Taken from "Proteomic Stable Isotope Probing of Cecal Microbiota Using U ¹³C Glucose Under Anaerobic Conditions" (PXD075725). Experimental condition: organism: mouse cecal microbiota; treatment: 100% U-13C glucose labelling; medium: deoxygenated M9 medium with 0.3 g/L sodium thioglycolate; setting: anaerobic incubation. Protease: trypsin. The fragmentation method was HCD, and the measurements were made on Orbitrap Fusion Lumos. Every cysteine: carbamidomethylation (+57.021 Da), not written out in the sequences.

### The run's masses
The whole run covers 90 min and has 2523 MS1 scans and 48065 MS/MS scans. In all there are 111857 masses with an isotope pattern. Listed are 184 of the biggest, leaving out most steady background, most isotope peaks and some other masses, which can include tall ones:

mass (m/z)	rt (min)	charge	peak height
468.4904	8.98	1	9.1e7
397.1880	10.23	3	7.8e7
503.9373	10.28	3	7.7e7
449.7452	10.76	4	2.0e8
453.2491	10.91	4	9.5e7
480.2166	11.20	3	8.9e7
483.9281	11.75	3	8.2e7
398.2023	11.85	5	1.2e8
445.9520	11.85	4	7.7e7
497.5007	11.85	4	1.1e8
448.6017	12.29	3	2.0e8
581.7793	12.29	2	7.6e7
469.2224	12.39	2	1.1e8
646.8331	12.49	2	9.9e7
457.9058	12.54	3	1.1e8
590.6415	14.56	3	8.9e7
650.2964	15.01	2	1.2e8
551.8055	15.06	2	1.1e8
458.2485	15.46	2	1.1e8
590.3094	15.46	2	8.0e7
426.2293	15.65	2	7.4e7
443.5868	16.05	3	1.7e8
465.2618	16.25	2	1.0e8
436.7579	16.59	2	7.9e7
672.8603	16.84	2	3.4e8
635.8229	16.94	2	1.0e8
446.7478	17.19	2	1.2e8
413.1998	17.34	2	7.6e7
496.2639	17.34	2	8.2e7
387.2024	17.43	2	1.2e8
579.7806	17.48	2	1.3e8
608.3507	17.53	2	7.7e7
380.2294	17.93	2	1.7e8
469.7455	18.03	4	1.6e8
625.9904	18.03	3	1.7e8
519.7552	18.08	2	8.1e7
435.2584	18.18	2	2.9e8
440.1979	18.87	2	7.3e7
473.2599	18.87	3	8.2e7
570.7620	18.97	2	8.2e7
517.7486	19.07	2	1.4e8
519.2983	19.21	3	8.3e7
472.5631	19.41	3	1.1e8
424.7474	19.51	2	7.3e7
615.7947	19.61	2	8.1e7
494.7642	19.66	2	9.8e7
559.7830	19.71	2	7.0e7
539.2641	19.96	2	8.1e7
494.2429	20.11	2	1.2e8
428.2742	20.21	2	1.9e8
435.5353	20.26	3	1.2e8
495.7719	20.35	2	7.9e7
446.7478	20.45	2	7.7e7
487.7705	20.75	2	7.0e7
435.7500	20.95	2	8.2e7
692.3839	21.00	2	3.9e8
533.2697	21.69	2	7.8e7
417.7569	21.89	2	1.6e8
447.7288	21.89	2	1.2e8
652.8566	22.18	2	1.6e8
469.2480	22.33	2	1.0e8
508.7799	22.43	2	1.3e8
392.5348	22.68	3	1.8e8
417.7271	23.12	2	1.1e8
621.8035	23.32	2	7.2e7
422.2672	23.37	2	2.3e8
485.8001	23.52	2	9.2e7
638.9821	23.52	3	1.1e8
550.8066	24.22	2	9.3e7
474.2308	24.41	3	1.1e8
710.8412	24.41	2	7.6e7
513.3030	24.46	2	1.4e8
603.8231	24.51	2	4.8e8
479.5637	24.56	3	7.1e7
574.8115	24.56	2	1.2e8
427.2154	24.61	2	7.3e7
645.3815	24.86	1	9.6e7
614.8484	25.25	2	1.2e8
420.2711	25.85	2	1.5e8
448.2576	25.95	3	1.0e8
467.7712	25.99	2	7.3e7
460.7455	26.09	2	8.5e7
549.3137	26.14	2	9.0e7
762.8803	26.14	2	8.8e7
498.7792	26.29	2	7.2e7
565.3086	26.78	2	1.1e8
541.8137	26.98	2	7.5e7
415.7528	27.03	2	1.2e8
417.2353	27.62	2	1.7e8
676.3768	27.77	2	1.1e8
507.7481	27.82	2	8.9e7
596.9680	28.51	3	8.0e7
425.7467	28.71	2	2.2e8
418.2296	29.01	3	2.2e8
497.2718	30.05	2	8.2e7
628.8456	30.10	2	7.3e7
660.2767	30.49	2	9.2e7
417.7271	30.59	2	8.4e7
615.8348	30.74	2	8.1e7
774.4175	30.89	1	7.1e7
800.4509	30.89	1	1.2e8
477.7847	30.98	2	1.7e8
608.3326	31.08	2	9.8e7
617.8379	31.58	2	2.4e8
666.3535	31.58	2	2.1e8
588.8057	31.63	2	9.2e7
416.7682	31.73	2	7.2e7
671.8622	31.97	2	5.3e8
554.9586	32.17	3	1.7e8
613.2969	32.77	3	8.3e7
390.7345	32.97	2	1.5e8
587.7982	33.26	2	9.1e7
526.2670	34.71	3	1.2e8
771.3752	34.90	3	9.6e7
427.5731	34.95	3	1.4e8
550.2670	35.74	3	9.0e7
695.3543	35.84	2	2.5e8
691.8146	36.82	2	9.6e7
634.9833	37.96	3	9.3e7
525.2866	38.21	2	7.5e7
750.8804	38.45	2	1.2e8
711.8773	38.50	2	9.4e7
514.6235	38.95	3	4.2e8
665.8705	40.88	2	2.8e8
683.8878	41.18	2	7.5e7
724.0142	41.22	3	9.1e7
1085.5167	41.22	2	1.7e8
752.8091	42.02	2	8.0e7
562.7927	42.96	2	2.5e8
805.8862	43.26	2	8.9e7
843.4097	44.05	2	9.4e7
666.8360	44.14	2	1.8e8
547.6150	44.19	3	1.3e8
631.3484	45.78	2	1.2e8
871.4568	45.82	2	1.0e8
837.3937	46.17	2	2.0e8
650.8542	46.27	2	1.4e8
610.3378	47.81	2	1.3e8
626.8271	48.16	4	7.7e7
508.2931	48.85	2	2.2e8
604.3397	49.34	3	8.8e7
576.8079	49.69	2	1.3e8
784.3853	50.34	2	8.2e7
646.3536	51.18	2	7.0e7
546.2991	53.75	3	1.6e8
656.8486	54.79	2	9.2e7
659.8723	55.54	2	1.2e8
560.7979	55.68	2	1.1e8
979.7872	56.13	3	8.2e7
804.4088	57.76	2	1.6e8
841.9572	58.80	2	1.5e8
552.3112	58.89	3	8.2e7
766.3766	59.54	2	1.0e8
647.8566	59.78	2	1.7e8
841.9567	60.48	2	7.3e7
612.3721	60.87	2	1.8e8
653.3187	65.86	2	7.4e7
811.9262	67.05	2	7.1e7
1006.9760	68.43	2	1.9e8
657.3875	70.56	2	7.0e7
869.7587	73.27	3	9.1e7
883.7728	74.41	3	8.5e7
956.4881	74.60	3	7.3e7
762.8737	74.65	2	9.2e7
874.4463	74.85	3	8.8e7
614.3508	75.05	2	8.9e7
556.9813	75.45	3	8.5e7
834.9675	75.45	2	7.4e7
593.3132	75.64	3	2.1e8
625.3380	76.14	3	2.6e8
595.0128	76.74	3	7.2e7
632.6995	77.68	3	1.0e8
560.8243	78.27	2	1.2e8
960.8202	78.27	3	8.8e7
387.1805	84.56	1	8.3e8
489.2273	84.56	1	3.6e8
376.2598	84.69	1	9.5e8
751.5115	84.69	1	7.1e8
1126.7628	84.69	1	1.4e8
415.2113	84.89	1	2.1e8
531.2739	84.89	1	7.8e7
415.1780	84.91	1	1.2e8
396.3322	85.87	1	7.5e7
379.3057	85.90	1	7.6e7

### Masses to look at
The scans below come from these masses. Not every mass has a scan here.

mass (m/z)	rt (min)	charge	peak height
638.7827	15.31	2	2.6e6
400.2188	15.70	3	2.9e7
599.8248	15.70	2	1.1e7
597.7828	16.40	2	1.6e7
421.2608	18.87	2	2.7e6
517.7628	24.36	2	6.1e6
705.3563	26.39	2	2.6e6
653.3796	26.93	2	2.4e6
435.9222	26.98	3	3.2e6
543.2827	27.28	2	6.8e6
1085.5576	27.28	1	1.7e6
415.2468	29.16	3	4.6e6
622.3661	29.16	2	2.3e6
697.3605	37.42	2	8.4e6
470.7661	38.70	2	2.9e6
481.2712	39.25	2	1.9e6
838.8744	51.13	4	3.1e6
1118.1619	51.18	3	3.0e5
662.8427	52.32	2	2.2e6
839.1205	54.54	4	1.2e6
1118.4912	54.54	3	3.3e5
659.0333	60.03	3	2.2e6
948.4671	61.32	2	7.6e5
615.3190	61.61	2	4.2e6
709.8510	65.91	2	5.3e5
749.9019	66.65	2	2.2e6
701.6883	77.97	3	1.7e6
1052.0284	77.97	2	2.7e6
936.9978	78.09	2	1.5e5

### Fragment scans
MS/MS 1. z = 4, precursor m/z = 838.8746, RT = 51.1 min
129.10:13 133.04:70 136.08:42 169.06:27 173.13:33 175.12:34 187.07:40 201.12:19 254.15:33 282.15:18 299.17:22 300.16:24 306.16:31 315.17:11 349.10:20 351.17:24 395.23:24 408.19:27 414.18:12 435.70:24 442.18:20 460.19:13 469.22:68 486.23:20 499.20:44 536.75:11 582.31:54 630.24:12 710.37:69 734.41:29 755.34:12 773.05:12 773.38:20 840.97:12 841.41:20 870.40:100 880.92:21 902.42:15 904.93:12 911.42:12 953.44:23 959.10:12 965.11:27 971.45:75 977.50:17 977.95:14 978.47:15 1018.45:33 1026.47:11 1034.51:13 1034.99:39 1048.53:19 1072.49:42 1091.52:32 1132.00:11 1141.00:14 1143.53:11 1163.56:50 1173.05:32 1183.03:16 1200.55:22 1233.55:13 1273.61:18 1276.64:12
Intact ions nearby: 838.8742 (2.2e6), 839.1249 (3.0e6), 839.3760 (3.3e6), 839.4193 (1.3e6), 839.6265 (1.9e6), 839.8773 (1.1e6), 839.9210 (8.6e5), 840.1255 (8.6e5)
Interpreted peaks: 133.04 [immonium C(cam)], 136.08 [immonium Y], 169.06 [b2-H2O], 175.12 [y1], 187.07 [b2], 282.15 [b3-H2O], 300.16 [b3], 306.16 [y2], 349.10 [int. CGM], 435.70 [y6^2], 442.18 [b4-H2O], 460.19 [b4], 469.22 [y3], 486.23 [y7^2], 499.20 [b5-H2O], 536.75 [y8^2], 582.31 [y4], 630.24 [b6-H2O], 710.37 [y5], 870.40 [y6], 880.92 [y16^2], 902.42 [y24^3], 953.44 [y7-H2O], 965.11 [y26^3], 971.45 [y7], 977.95 [y18^2], 1018.45 [y27^3], 1026.47 [y19-NH3^2], 1034.99 [y19^2], 1072.49 [y8], 1091.52 [y20^2], 1132.00 [b22-H2O^2], 1141.00 [b22^2], 1143.53 [y9], 1173.05 [y21^2], 1183.03 [b23-NH3^2], 1200.55 [y10], 1233.55 [b24-NH3^2]
Best match: EGICGMCSLYINGHPHGPATGATTCQLYMR (confidence 0.95)
Looks chimeric with: SLNSLDADQPEITFK, charge 2, m/z 839.42; its peaks: 201.12 [b2], 315.17 [b3], 395.23 [y3], 734.41 [y6], 977.50 [y8], 1048.53 [y9], 1163.56 [y10], 1276.64 [y11]

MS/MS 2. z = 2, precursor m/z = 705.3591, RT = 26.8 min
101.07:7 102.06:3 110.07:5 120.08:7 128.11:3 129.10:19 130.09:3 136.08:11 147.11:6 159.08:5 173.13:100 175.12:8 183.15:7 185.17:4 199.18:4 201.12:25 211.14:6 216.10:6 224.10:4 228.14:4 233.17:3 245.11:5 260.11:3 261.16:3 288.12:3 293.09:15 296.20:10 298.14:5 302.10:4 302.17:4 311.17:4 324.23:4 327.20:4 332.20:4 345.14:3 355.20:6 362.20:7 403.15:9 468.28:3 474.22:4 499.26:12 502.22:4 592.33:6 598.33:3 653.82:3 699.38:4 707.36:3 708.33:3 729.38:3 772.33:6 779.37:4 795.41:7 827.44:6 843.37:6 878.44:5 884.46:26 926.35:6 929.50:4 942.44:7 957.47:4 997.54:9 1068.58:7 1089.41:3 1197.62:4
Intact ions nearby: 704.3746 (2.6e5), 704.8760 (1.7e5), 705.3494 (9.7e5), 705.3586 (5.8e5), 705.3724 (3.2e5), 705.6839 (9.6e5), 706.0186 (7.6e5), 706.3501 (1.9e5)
Interpreted peaks: 129.10 [y1-H2O], 130.09 [y1-NH3], 136.08 [immonium Y], 147.11 [y1], 224.10 [b3-H2O], 327.20 [a4], 355.20 [b4], 468.28 [b5], 708.33 [y8-CH4SO], 772.33 [y8], 779.37 [y9-CH4SO], 843.37 [y9], 878.44 [y10-CH4SO], 942.44 [y10]
Best match: GSPIIVAGGYGM(ox)GSK (confidence 0.90)

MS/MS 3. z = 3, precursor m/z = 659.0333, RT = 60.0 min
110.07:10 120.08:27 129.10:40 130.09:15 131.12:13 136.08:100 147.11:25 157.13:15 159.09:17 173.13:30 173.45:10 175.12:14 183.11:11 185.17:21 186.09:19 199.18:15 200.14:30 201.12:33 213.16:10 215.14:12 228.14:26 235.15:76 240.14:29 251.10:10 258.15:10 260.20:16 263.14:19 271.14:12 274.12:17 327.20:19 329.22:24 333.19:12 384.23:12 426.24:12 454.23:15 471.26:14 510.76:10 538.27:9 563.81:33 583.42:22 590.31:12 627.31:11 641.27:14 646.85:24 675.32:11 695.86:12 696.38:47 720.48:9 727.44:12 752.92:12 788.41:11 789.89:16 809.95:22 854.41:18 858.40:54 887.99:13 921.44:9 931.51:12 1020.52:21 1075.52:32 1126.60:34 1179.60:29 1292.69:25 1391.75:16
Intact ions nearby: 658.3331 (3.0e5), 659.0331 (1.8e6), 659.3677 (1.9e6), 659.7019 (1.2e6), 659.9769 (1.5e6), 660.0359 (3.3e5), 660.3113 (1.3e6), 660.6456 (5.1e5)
Interpreted peaks: 110.07 [immonium H], 129.10 [y1-H2O], 130.09 [y1-NH3], 147.11 [y1], 173.13 [a2], 183.11 [b2-H2O], 201.12 [b2], 240.14 [b3-H2O], 258.15 [b3], 260.20 [y2], 271.14 [int. GVN], 327.20 [int. VNI], 384.23 [int. GVNI], 454.23 [b5-NH3], 471.26 [b5], 583.42 [y5], 590.31 [y10^2], 646.85 [y11^2], 696.38 [y12^2], 720.48 [y6], 752.92 [y13^2], 809.95 [y14^2], 887.99 [y16^2], 931.51 [y17^2], 1179.60 [y10], 1292.69 [y11], 1391.75 [y12]
Best match: LSGVNIVIDDNDHPLIIK (confidence 0.99)

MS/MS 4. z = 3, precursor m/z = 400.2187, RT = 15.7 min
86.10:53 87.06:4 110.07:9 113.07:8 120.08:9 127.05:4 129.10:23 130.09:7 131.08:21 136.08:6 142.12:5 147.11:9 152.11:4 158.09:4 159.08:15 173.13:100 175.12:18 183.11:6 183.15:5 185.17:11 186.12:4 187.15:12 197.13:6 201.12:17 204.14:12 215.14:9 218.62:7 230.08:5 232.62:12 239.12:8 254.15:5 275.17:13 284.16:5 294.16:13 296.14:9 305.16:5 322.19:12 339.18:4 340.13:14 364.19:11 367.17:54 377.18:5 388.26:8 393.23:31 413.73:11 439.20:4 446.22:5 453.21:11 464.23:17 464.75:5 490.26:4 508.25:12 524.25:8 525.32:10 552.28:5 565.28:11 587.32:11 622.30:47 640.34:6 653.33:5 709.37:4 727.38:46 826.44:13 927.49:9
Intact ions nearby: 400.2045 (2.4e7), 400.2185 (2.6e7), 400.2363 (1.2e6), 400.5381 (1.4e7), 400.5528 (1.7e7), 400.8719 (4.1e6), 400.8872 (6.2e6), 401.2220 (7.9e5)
Interpreted peaks: 86.10 [immonium L/I], 110.07 [immonium H], 129.10 [y1-H2O], 130.09 [y1-NH3], 131.08 [a2], 147.11 [y1], 159.08 [b2], 186.12 [y2-H2O], 204.14 [y2], 254.15 [b3-H2O], 275.17 [y3], 340.13 [int. SDH], 364.19 [y7^2], 388.26 [y4], 413.73 [y8^2], 439.20 [int. VSDH], 453.21 [int. SDHI], 525.32 [y5], 640.34 [y6], 709.37 [y7-H2O], 727.38 [y7], 826.44 [y8], 927.49 [y9]
Best match: ASLTVSDHIAGK (confidence 0.99)
Looks chimeric with: THGAPLGGDAFR, charge 3, m/z 400.20; its peaks: 175.12 [y1], 239.12 [b2], 296.14 [b3], 322.19 [y2], 367.17 [b4], 393.23 [y3], 464.23 [b5], 508.25 [y4], 565.28 [y5], 622.30 [y6]

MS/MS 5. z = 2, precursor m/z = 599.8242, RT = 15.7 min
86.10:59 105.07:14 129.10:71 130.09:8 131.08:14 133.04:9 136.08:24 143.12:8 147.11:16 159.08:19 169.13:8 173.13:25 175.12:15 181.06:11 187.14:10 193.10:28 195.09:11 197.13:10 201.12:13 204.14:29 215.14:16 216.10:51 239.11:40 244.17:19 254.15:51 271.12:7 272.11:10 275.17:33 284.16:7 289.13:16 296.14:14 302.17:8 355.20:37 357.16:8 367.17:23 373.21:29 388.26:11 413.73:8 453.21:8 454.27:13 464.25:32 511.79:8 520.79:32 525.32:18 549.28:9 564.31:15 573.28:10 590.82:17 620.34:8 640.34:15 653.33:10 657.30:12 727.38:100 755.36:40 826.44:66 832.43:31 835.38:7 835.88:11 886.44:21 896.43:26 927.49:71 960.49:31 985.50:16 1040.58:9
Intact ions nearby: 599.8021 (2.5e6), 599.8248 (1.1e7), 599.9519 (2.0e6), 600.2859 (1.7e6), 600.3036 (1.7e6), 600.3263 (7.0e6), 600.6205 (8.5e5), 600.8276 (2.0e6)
Same neutral mass as scan 4, in a different charge state and at about the same time. The peaks in common include scan 4's y3, y4, y5, y6, y7, y8, y8^2 and y9.
Interpreted peaks: 86.10 [immonium L/I], 129.10 [y1-H2O], 130.09 [y1-NH3], 131.08 [a2], 147.11 [y1], 159.08 [b2], 173.13 [int. SL-CO], 187.14 [int. LT-CO], 197.13 [int. LT-H2O], 201.12 [int. SL], 204.14 [y2], 215.14 [int. LT], 244.17 [a3], 254.15 [b3-H2O], 275.17 [y3], 284.16 [int. SLT-H2O], 302.17 [int. SLT], 355.20 [b4-H2O], 373.21 [b4], 388.26 [y4], 413.73 [y8^2], 453.21 [int. SDHI], 454.27 [b5-H2O], 464.25 [y9^2], 511.79 [y10-H2O^2], 520.79 [y10^2], 525.32 [y5], 564.31 [y11^2], 590.82 [prec-H2O^2], 640.34 [y6], 727.38 [y7], 826.44 [y8], 927.49 [y9], 1040.58 [y10]
Best match: ASLTVSDHIAGK (confidence 0.99)
Looks chimeric with: THGAPLGGDAFR, charge 2, m/z 599.80; its peaks: 175.12 [y1], 239.11 [b2], 296.14 [b3], 367.17 [b4], 832.43 [y8], 960.49 [y10]

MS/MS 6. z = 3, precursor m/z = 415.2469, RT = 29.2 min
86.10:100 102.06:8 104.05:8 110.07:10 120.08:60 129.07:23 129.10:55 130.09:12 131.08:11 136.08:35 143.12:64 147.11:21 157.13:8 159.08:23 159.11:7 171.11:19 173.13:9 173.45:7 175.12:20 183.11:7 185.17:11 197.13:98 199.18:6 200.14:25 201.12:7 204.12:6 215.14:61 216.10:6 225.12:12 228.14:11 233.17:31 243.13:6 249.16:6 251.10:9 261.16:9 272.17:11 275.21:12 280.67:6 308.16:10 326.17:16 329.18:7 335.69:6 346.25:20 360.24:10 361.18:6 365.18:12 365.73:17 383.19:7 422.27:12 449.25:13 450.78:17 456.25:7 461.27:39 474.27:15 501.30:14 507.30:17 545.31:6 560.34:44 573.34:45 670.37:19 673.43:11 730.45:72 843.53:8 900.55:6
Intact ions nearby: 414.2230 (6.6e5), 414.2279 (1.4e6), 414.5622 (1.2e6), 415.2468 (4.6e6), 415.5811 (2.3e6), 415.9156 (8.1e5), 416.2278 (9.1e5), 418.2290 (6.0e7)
Interpreted peaks: 86.10 [immonium L/I], 102.06 [a1], 129.10 [y1-H2O], 130.09 [y1-NH3], 131.08 [int. TG-CO], 143.12 [int. GL-CO], 147.11 [y1], 159.08 [int. TG], 171.11 [int. GL], 200.14 [int. AK], 215.14 [a2], 225.12 [b2-H2O], 228.14 [int. GLG], 243.13 [b2], 275.21 [y2], 280.67 [y5^2], 326.17 [b3-H2O], 329.18 [int. TGLG], 346.25 [y3], 365.73 [y7^2], 383.19 [b4-H2O], 422.27 [y8^2], 450.78 [y9^2], 461.27 [y4], 501.30 [y10^2], 560.34 [y5], 673.43 [y6], 730.45 [y7], 843.53 [y8], 900.55 [y9]
Best match: EITGLGLVDAKK (confidence 0.99)

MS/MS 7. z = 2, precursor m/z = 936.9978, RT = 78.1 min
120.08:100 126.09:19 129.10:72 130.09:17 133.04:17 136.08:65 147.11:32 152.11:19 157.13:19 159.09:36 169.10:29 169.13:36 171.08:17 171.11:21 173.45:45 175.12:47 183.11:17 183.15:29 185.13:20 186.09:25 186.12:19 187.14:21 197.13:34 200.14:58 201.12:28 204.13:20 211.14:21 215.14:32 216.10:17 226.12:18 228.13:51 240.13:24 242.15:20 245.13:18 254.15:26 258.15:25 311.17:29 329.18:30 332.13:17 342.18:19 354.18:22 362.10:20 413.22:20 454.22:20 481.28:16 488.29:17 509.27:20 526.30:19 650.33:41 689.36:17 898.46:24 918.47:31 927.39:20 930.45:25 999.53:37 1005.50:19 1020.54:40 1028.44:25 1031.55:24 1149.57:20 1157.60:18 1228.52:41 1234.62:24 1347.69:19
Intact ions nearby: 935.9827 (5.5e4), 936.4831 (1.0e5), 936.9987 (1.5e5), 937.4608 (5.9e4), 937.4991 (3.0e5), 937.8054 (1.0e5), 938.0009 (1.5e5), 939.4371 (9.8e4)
Interpreted peaks: 120.08 [immonium F], 133.04 [immonium C(cam)], 157.13 [a2], 185.13 [b2], 413.22 [b4], 454.22 [y3], 509.27 [b5-NH3], 526.30 [b5], 650.33 [y5], 1234.62 [y11], 1347.69 [y12]
Best match: LANNLLGDILGEPVKCF (confidence 0.90)

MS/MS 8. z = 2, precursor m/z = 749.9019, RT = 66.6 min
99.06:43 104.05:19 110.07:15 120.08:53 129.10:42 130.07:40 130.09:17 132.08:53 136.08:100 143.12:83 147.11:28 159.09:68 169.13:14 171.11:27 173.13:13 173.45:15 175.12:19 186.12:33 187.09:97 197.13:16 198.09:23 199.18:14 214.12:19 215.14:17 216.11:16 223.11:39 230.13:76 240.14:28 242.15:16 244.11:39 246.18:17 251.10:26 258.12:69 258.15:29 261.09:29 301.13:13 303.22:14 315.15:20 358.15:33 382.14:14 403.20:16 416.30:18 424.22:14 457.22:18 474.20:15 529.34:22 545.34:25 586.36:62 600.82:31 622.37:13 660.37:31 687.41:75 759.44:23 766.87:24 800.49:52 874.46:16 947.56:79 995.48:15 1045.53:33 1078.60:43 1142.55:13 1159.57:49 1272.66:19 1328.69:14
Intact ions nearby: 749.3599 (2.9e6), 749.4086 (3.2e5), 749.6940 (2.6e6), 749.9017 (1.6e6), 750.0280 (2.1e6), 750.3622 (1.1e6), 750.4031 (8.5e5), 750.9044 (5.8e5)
Interpreted peaks: 104.05 [immonium M], 120.08 [immonium F], 129.10 [y1-H2O], 130.09 [y1-NH3], 136.08 [immonium Y], 143.12 [a2], 147.11 [y1], 171.11 [b2], 240.14 [b3-H2O], 246.18 [y2], 258.15 [b3], 382.14 [int. SYM], 403.20 [b4-H2O], 529.34 [y5], 586.36 [y6], 687.41 [y7], 800.49 [y8], 947.56 [y9], 1078.60 [y10], 1328.69 [y12]
Best match: GISYMFLTGPSVVK (confidence 0.99)
Looks chimeric with: AWGWNVMEINGNDVDEIRK, charge 3, m/z 749.36; its peaks: 258.12 [b2], 303.22 [y2], 315.15 [b3], 416.30 [y3], 545.34 [y4], 660.37 [y5], 759.44 [y6], 1045.53 [y9], 1159.57 [y10], 1272.66 [y11]

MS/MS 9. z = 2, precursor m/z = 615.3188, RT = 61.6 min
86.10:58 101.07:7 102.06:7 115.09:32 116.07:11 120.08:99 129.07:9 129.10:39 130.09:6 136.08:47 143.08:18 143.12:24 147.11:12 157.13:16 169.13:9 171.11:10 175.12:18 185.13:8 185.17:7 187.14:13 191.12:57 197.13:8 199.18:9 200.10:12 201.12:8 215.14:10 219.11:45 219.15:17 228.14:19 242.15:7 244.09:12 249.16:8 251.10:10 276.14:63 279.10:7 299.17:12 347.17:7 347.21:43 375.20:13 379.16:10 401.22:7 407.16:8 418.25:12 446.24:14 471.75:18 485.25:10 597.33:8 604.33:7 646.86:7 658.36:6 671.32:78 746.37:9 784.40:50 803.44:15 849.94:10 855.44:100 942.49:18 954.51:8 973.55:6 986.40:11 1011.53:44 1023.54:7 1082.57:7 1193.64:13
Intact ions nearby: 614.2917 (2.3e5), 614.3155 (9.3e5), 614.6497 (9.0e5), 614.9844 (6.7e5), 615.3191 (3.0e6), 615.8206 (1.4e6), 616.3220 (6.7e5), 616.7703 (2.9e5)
Interpreted peaks: 86.10 [immonium L/I], 101.07 [int. AG-CO], 102.06 [immonium E], 120.08 [immonium F], 129.07 [int. AG], 136.08 [immonium Y], 143.12 [int. VA-CO], 157.13 [int. AI-CO], 171.11 [int. VA], 175.12 [y1], 185.13 [int. AI], 191.12 [a2], 219.11 [b2], 228.14 [int. AGV], 242.15 [int. AIG], 276.14 [b3], 299.17 [int. AGVA], 347.21 [a4], 375.20 [b4], 418.25 [a5], 446.24 [b5], 485.25 [y3], 671.32 [y5], 784.40 [y6], 855.44 [y7], 954.51 [y8], 1011.53 [y9], 1082.57 [y10]
Best match: FAGVAIGEYFR (confidence 0.99)

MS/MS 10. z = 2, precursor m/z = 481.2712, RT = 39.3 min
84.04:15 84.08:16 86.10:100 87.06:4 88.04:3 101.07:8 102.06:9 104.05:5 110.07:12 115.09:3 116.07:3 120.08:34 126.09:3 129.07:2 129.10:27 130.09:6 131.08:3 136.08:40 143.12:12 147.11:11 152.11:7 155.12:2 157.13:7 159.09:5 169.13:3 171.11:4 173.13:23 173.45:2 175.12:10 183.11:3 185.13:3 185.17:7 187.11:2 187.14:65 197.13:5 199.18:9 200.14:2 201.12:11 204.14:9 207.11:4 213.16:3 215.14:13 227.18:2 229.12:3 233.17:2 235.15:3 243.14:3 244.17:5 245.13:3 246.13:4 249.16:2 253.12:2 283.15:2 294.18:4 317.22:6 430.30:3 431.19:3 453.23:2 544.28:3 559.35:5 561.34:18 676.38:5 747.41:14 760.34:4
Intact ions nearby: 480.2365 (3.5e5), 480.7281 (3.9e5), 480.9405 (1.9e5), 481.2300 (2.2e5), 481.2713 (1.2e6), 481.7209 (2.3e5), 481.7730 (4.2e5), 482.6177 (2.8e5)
Interpreted peaks: 84.08 [immonium K-NH3], 86.10 [immonium L/I], 88.04 [immonium D], 120.08 [immonium F], 129.10 [y1-H2O], 130.09 [y1-NH3], 143.12 [int. IG-CO], 147.11 [y1], 157.13 [int. IA-CO], 171.11 [int. IG], 185.13 [int. IA], 187.11 [y2-NH3], 187.14 [a2], 197.13 [b2-H2O], 204.14 [y2], 215.14 [b2], 245.13 [int. PF], 317.22 [y3], 431.19 [int. ADPF], 561.34 [y5], 676.38 [y6], 747.41 [y7]
Best match: TIADPFIGK (confidence 0.90)

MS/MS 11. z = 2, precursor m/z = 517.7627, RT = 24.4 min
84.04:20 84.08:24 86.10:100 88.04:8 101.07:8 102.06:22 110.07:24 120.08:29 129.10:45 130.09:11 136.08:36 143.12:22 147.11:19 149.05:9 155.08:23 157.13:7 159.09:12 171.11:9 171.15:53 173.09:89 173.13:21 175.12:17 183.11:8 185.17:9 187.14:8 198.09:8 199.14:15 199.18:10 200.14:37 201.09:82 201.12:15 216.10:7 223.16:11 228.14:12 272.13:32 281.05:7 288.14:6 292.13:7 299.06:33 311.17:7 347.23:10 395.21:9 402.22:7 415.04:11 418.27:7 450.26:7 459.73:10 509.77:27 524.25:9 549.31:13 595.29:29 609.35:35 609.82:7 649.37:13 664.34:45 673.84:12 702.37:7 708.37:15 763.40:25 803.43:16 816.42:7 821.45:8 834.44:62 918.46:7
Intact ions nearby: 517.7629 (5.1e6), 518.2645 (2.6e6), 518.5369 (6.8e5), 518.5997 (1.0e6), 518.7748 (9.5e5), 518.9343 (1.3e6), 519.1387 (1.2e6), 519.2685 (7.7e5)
Interpreted peaks: 84.04 [immonium E-H2O], 84.08 [immonium K-NH3], 86.10 [immonium L/I], 88.04 [immonium D], 102.06 [immonium E], 129.10 [y1-H2O], 130.09 [y1-NH3], 147.11 [y1], 173.09 [a2], 201.09 [b2], 272.13 [b3], 347.23 [y3], 418.27 [y4], 549.31 [y5], 664.34 [y6], 763.40 [y7], 834.44 [y8]
Best match: AEAVDMASLK (confidence 0.99)

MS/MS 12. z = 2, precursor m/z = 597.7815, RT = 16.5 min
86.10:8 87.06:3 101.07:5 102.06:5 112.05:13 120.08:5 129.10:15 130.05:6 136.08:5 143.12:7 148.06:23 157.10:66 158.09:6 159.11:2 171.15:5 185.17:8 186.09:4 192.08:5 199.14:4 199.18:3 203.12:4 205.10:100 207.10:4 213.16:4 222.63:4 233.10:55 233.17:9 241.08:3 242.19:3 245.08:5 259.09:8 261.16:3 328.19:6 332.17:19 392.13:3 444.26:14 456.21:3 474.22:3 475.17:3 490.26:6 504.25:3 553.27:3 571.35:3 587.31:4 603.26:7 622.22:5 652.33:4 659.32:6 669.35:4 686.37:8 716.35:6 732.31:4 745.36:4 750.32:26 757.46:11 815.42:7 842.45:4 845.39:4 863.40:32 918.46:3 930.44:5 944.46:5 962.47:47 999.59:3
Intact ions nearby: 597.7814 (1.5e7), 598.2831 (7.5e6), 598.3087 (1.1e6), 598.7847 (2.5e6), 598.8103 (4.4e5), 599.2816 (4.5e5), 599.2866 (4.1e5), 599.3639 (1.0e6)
Interpreted peaks: 86.10 [immonium L/I], 102.06 [immonium E], 130.05 [y1-H2O], 148.06 [y1], 185.17 [int. VI-CO], 205.10 [a2], 213.16 [int. VI], 233.10 [b2], 242.19 [int. IK], 245.08 [int. ED], 259.09 [y2-H2O], 332.17 [b3], 392.13 [y3], 474.22 [int. KTED], 475.17 [int. TEDE], 622.22 [y5], 732.31 [y6-H2O], 750.32 [y6], 845.39 [y7-H2O], 863.40 [y7], 918.46 [b8], 944.46 [y8-H2O], 962.47 [y8]
Best match: TMVIKTEDEE (confidence 0.99)

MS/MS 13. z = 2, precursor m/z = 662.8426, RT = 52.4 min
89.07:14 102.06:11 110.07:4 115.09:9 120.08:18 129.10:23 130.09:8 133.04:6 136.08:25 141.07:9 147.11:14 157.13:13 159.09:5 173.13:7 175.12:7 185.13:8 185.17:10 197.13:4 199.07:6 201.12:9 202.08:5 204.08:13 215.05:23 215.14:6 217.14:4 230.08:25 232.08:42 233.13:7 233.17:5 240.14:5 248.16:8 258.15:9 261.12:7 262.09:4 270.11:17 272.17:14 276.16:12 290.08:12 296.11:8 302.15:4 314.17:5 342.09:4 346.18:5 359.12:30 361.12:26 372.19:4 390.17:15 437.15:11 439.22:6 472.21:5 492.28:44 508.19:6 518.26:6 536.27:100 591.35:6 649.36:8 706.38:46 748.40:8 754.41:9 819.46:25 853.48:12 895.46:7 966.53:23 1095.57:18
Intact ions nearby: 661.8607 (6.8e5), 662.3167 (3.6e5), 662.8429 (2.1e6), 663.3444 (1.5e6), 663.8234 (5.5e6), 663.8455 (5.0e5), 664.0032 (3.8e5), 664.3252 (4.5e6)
Interpreted peaks: 102.06 [immonium E], 120.08 [immonium F], 129.10 [y1-H2O], 130.09 [y1-NH3], 136.08 [immonium Y], 147.11 [y1], 202.08 [a2], 230.08 [b2], 248.16 [y2], 342.09 [b3-NH3], 346.18 [int. PFT], 359.12 [b3], 472.21 [b4], 492.28 [y4], 591.35 [y5], 754.41 [y6], 853.48 [y7]
Best match: NDEIVYVPFTK (confidence 0.99)
Looks chimeric with: ACEFLGLPYEK, charge 2, m/z 663.82; its peaks: 232.08 [b2], 276.16 [y2], 361.12 [b3], 439.22 [y3], 508.19 [b4], 536.27 [y4], 649.36 [y5], 706.38 [y6], 819.46 [y7], 966.53 [y8], 1095.57 [y9]

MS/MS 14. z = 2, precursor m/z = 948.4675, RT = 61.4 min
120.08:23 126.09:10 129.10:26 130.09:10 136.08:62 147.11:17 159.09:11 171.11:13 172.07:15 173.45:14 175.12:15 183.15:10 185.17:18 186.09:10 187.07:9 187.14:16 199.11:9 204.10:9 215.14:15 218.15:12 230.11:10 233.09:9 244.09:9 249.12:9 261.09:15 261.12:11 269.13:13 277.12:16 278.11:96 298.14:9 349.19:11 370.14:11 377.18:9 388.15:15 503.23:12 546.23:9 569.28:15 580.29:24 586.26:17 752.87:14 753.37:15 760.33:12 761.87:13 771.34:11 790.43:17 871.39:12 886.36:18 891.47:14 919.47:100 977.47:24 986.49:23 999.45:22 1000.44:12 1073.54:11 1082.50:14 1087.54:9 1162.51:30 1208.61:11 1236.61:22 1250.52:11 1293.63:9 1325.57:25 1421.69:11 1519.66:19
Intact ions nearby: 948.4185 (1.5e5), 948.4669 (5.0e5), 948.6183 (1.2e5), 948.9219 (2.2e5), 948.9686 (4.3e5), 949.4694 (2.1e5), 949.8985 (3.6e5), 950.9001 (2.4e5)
Interpreted peaks: no ion series assigned
Best match: none found

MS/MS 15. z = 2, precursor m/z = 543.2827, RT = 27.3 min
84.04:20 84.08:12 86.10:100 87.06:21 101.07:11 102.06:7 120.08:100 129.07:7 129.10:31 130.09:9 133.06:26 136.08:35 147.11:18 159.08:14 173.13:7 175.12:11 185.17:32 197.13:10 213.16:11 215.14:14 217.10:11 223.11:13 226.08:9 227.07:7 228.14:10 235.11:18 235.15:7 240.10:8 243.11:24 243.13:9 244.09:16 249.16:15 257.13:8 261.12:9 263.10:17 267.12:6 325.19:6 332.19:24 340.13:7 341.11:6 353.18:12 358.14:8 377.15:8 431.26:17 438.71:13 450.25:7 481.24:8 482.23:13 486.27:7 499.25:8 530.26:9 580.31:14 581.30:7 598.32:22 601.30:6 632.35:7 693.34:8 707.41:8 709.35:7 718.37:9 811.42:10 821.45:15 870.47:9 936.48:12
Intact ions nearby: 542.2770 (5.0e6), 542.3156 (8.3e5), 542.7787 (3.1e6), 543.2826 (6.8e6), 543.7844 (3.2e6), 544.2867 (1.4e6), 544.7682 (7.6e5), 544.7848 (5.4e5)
Interpreted peaks: 84.04 [immonium E-H2O], 86.10 [immonium L/I], 87.06 [immonium N], 101.07 [a1], 102.06 [immonium E], 133.06 [y1], 240.10 [b2-NH3], 243.11 [y2-H2O], 244.09 [y2-NH3], 257.13 [b2], 261.12 [y2], 353.18 [b3-NH3], 358.14 [y3-NH3], 481.24 [b4-H2O], 482.23 [b4-NH3], 499.25 [b4], 580.31 [b5-H2O], 581.30 [b5-NH3], 598.32 [b5], 936.48 [b8-NH3]
Best match: QQIEVLNQN (confidence 0.99)

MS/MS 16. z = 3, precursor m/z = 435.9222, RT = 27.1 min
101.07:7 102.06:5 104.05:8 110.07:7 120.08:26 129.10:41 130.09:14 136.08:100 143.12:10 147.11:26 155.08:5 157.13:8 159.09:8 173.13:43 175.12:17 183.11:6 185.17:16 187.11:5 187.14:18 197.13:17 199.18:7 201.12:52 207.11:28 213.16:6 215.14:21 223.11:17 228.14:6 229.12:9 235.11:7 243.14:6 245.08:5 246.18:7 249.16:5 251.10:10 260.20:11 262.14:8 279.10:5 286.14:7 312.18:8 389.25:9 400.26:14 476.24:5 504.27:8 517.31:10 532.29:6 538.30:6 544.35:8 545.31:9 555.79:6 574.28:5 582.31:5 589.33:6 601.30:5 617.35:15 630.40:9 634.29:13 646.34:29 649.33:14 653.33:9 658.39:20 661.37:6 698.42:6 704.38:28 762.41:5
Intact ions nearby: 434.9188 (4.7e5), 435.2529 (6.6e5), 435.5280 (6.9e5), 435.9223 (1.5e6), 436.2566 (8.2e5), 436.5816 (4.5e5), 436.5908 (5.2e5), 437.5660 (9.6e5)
Interpreted peaks: 101.07 [immonium Q], 102.06 [immonium E], 129.10 [y1-H2O], 130.09 [y1-NH3], 136.08 [immonium Y], 147.11 [y1], 173.13 [y3^2], 183.11 [b2-H2O], 201.12 [b2], 246.18 [y2], 544.35 [y5], 649.33 [b5], 762.41 [b6]
Best match: TVRYELAQVVK (confidence 0.99)

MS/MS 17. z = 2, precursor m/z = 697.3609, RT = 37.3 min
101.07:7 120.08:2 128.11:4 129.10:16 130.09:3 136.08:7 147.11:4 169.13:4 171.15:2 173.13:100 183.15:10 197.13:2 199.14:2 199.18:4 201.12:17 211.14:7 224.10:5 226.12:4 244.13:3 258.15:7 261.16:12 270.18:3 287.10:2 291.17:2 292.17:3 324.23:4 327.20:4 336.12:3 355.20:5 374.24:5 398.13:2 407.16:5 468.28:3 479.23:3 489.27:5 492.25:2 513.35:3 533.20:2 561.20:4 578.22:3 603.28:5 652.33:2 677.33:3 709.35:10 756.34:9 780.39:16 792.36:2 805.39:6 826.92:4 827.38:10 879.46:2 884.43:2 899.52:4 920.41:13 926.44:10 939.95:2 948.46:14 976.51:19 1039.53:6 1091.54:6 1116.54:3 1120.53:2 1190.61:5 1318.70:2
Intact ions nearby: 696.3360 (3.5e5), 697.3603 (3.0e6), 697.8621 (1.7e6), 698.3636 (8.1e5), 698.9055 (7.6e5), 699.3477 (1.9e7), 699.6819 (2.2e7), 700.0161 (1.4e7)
Relative to scan 2, this peptide measures about 16.00 Da lighter. Recurring here: that scan's b4, b5 and y1. Shifted by that mass: scan 2's y8 to 756.34, y9 to 827.38, y10 to 926.44.
Interpreted peaks: 129.10 [y1-H2O], 130.09 [y1-NH3], 136.08 [immonium Y], 147.11 [y1], 224.10 [b3-H2O], 291.17 [y3], 327.20 [a4], 355.20 [b4], 468.28 [b5], 479.23 [y5], 756.34 [y8], 827.38 [y9], 926.44 [y10], 1039.53 [y11]
Best match: GSPIIVAGGYGMGSK (confidence 0.99)

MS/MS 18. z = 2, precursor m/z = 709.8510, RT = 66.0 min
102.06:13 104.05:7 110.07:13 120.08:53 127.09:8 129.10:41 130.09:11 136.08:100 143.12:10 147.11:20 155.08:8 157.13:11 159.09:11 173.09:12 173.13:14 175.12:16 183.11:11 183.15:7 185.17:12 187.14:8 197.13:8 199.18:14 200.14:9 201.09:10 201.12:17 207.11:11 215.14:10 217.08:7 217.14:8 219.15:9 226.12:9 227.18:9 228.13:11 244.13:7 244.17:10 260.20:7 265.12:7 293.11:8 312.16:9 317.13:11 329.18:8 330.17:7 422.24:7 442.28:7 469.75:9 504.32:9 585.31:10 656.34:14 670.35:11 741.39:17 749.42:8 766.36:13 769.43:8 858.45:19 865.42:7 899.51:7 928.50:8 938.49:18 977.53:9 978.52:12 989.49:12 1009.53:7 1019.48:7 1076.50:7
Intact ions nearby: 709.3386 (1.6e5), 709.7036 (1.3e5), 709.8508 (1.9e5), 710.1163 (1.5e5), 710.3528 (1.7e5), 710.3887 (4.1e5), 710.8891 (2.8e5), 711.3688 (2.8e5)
Interpreted peaks: 102.06 [immonium E], 104.05 [immonium M], 175.12 [y1], 317.13 [b3], 442.28 [y4], 858.45 [y8], 989.49 [y9]
Best match: AMNLMGMEVGPLR (confidence 0.90)
Looks chimeric with: LSEIDLSGTPFLK, charge 2, m/z 710.39; its peaks: 147.11 [y1], 201.12 [b2], 260.20 [y2], 330.17 [b3], 504.32 [y4], 749.42 [y7], 977.53 [y9]

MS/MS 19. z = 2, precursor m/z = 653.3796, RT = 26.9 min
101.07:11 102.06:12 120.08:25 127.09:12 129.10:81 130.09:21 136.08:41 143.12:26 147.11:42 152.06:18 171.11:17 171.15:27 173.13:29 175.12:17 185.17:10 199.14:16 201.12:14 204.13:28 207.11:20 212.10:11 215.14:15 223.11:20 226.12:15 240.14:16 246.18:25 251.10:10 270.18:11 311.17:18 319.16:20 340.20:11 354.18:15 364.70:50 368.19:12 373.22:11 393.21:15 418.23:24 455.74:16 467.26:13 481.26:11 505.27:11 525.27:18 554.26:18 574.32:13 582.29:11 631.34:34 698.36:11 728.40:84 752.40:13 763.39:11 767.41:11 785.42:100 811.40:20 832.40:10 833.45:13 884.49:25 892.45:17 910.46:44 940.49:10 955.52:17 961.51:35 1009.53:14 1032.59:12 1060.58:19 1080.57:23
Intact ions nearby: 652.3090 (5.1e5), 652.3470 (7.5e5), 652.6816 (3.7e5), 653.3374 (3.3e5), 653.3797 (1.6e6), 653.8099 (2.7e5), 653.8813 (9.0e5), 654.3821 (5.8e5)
The same neutral mass as scan 16, at another charge and at about the same time. Recurring here: that scan's b2, y1 and y2.
Interpreted peaks: 101.07 [immonium Q], 102.06 [immonium E], 129.10 [y1-H2O], 130.09 [y1-NH3], 136.08 [immonium Y], 147.11 [y1], 173.13 [a2], 201.12 [b2], 246.18 [y2], 340.20 [b3-NH3], 481.26 [b8^2], 833.45 [b7], 961.51 [b8], 1032.59 [a9], 1060.58 [b9]
Best match: TVRYELAQVVK (confidence 0.99)

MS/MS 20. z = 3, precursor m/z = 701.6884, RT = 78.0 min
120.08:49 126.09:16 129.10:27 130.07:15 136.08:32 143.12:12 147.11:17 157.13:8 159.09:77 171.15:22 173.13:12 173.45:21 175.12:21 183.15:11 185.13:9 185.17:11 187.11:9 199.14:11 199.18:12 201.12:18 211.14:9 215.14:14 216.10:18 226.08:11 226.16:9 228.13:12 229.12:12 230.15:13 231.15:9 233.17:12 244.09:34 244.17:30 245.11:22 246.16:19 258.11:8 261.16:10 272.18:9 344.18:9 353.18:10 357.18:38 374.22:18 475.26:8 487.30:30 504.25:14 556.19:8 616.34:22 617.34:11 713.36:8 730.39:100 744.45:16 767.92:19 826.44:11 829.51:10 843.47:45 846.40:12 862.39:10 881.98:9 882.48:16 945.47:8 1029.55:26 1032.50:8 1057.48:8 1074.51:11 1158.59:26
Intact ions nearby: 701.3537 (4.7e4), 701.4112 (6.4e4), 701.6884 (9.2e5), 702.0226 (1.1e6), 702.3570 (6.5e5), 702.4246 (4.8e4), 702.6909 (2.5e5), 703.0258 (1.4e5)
Interpreted peaks: 120.08 [immonium F], 159.09 [immonium W], 175.12 [y1], 201.12 [int. VE-CO], 216.10 [a2], 226.08 [b2-H2O], 228.13 [int. LN], 229.12 [int. VE], 233.17 [int. LF-CO], 244.09 [b2], 246.16 [y2], 261.16 [int. LF], 357.18 [b3], 374.22 [y3], 487.30 [y4], 504.25 [b4], 616.34 [y5], 617.34 [b5], 713.36 [b6-H2O], 730.39 [y6], 826.44 [y7-NH3], 843.47 [y7], 846.40 [b7], 945.47 [b8], 1029.55 [y8], 1057.48 [b9-NH3], 1074.51 [b9], 1158.59 [y9]
Best match: NELFLNDVEWLNELQAR (confidence 0.99)

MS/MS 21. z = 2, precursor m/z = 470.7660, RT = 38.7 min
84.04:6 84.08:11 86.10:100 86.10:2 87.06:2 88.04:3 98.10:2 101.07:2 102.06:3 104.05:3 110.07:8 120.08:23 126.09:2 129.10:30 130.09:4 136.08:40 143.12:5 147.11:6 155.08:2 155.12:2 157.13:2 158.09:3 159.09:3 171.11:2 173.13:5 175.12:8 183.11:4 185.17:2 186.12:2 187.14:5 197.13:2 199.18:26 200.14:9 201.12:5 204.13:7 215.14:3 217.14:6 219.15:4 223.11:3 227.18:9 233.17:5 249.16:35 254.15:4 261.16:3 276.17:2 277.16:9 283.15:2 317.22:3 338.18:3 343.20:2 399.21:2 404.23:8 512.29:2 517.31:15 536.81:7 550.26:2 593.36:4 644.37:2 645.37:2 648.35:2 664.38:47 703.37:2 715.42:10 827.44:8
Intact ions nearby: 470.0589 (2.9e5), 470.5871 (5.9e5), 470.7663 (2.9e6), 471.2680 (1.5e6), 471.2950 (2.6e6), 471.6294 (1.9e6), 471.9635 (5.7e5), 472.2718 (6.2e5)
Interpreted peaks: 84.04 [immonium Q-NH3], 86.10 [immonium L/I], 101.07 [immonium Q], 120.08 [immonium F], 136.08 [immonium Y], 158.09 [y1-NH3], 175.12 [y1], 233.17 [int. FL-CO], 249.16 [a2], 261.16 [int. FL], 276.17 [y2], 277.16 [b2], 343.20 [int. LQT], 404.23 [y3], 517.31 [y4], 664.38 [y5], 827.44 [y6]
Best match: LYFLQTR (confidence 0.90)

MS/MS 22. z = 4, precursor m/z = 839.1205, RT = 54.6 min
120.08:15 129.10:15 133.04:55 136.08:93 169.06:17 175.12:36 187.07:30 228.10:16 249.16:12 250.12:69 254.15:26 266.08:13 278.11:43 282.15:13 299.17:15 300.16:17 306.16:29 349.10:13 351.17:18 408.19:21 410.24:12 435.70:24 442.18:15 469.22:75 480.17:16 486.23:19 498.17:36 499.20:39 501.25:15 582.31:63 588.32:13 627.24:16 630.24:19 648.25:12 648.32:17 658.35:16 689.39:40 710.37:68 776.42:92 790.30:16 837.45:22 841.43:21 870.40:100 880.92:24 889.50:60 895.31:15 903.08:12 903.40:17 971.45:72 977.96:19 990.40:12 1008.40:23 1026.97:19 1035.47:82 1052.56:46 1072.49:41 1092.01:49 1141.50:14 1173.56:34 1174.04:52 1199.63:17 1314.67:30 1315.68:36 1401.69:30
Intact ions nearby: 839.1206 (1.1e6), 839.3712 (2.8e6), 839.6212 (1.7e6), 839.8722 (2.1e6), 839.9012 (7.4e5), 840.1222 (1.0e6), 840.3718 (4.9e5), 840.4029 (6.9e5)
Compared with scan 1, this peptide measures about 0.98 Da heavier. Shared peaks include that scan's y5, y6, y6^2, y7, y7^2, y8, y16^2 and y18^2. Moved by the same mass, divided by the ion's charge: that scan's b22^2 to 1141.50, y19^2 to 1035.47, y20^2 to 1092.01.
Interpreted peaks: 133.04 [immonium C(cam)], 136.08 [immonium Y], 169.06 [b2-H2O], 175.12 [y1], 187.07 [b2], 282.15 [b3-H2O], 300.16 [b3], 306.16 [y2], 349.10 [int. CGM], 435.70 [y6^2], 442.18 [b4-H2O], 469.22 [y3], 486.23 [y7^2], 499.20 [b5-H2O], 582.31 [y4], 630.24 [b6-H2O], 648.25 [b6], 710.37 [y5], 870.40 [y6], 880.92 [y16^2], 895.31 [b8], 971.45 [y7], 977.96 [y18^2], 1008.40 [b9], 1026.97 [y19-NH3^2], 1035.47 [y19^2], 1072.49 [y8], 1092.01 [y20^2], 1141.50 [b22^2]
Best match: EGICGMCSLYIN(deam)GHPHGPATGATTCQLYMR (confidence 0.98)

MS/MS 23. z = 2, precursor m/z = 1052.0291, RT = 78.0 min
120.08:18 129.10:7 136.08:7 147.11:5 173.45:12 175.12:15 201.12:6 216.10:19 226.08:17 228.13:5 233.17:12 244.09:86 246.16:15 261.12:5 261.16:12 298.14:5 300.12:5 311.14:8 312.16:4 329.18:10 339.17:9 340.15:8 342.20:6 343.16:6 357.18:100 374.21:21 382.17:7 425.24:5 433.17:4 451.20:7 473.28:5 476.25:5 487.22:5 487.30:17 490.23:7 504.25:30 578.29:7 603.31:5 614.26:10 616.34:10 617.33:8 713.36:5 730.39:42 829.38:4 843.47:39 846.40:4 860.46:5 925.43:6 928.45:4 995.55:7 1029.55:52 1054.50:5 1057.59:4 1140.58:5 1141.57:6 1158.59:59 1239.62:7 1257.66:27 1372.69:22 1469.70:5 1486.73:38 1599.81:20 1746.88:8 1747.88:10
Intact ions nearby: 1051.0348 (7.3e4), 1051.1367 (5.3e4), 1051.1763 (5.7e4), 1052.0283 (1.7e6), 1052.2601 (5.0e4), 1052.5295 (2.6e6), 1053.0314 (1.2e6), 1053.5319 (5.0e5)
Same neutral mass as scan 20, at another charge and at about the same time. Shared peaks include scan 20's y2, y3, y4, y5, y6, y7, y8 and y9.
Interpreted peaks: 120.08 [immonium F], 175.12 [y1], 216.10 [a2], 226.08 [b2-H2O], 228.13 [int. LN], 233.17 [int. LF-CO], 244.09 [b2], 246.16 [y2], 261.16 [int. LF], 329.18 [a3], 339.17 [b3-H2O], 340.15 [b3-NH3], 343.16 [int. LND], 357.18 [b3], 374.21 [y3], 476.25 [a4], 487.22 [b4-NH3], 487.30 [y4], 490.23 [int. FLND], 504.25 [b4], 616.34 [y5], 617.33 [b5], 713.36 [b6-H2O], 730.39 [y6], 829.38 [b7-NH3], 843.47 [y7], 846.40 [b7], 928.45 [b8-NH3], 1029.55 [y8], 1140.58 [y9-H2O], 1141.57 [y9-NH3], 1158.59 [y9], 1257.66 [y10], 1372.69 [y11], 1469.70 [b12-H2O], 1486.73 [y12], 1599.81 [y13], 1746.88 [y14], 1747.88 [y14 iso1]
Best match: NELFLNDVEWLNELQAR (confidence 0.99)

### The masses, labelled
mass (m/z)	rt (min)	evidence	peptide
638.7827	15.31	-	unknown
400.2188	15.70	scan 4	ASLTVSDHIAGK
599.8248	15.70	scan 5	ASLTVSDHIAGK
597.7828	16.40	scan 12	TMVIKTEDEE
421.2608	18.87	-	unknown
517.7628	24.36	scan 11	AEAVDMASLK
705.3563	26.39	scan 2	GSPIIVAGGYGM(ox)GSK
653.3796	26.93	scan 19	TVRYELAQVVK
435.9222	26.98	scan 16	TVRYELAQVVK
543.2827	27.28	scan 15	QQIEVLNQN
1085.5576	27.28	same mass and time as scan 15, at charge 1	QQIEVLNQN
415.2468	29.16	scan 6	EITGLGLVDAKK
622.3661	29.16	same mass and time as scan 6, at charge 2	EITGLGLVDAKK
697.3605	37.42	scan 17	GSPIIVAGGYGMGSK
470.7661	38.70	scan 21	LYFLQTR
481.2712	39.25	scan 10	TIADPFIGK
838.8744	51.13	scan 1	EGICGMCSLYINGHPHGPATGATTCQLYMR
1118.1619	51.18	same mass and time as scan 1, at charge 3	EGICGMCSLYINGHPHGPATGATTCQLYMR
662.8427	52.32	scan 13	NDEIVYVPFTK
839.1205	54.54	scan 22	EGICGMCSLYIN(deam)GHPHGPATGATTCQLYMR
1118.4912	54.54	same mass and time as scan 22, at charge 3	EGICGMCSLYIN(deam)GHPHGPATGATTCQLYMR
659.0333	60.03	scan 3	LSGVNIVIDDNDHPLIIK
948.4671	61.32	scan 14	unknown
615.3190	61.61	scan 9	FAGVAIGEYFR
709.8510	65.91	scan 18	AMNLMGMEVGPLR
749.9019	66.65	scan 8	GISYMFLTGPSVVK
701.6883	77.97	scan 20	NELFLNDVEWLNELQAR
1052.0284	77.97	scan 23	NELFLNDVEWLNELQAR
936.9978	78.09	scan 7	LANNLLGDILGEPVKCF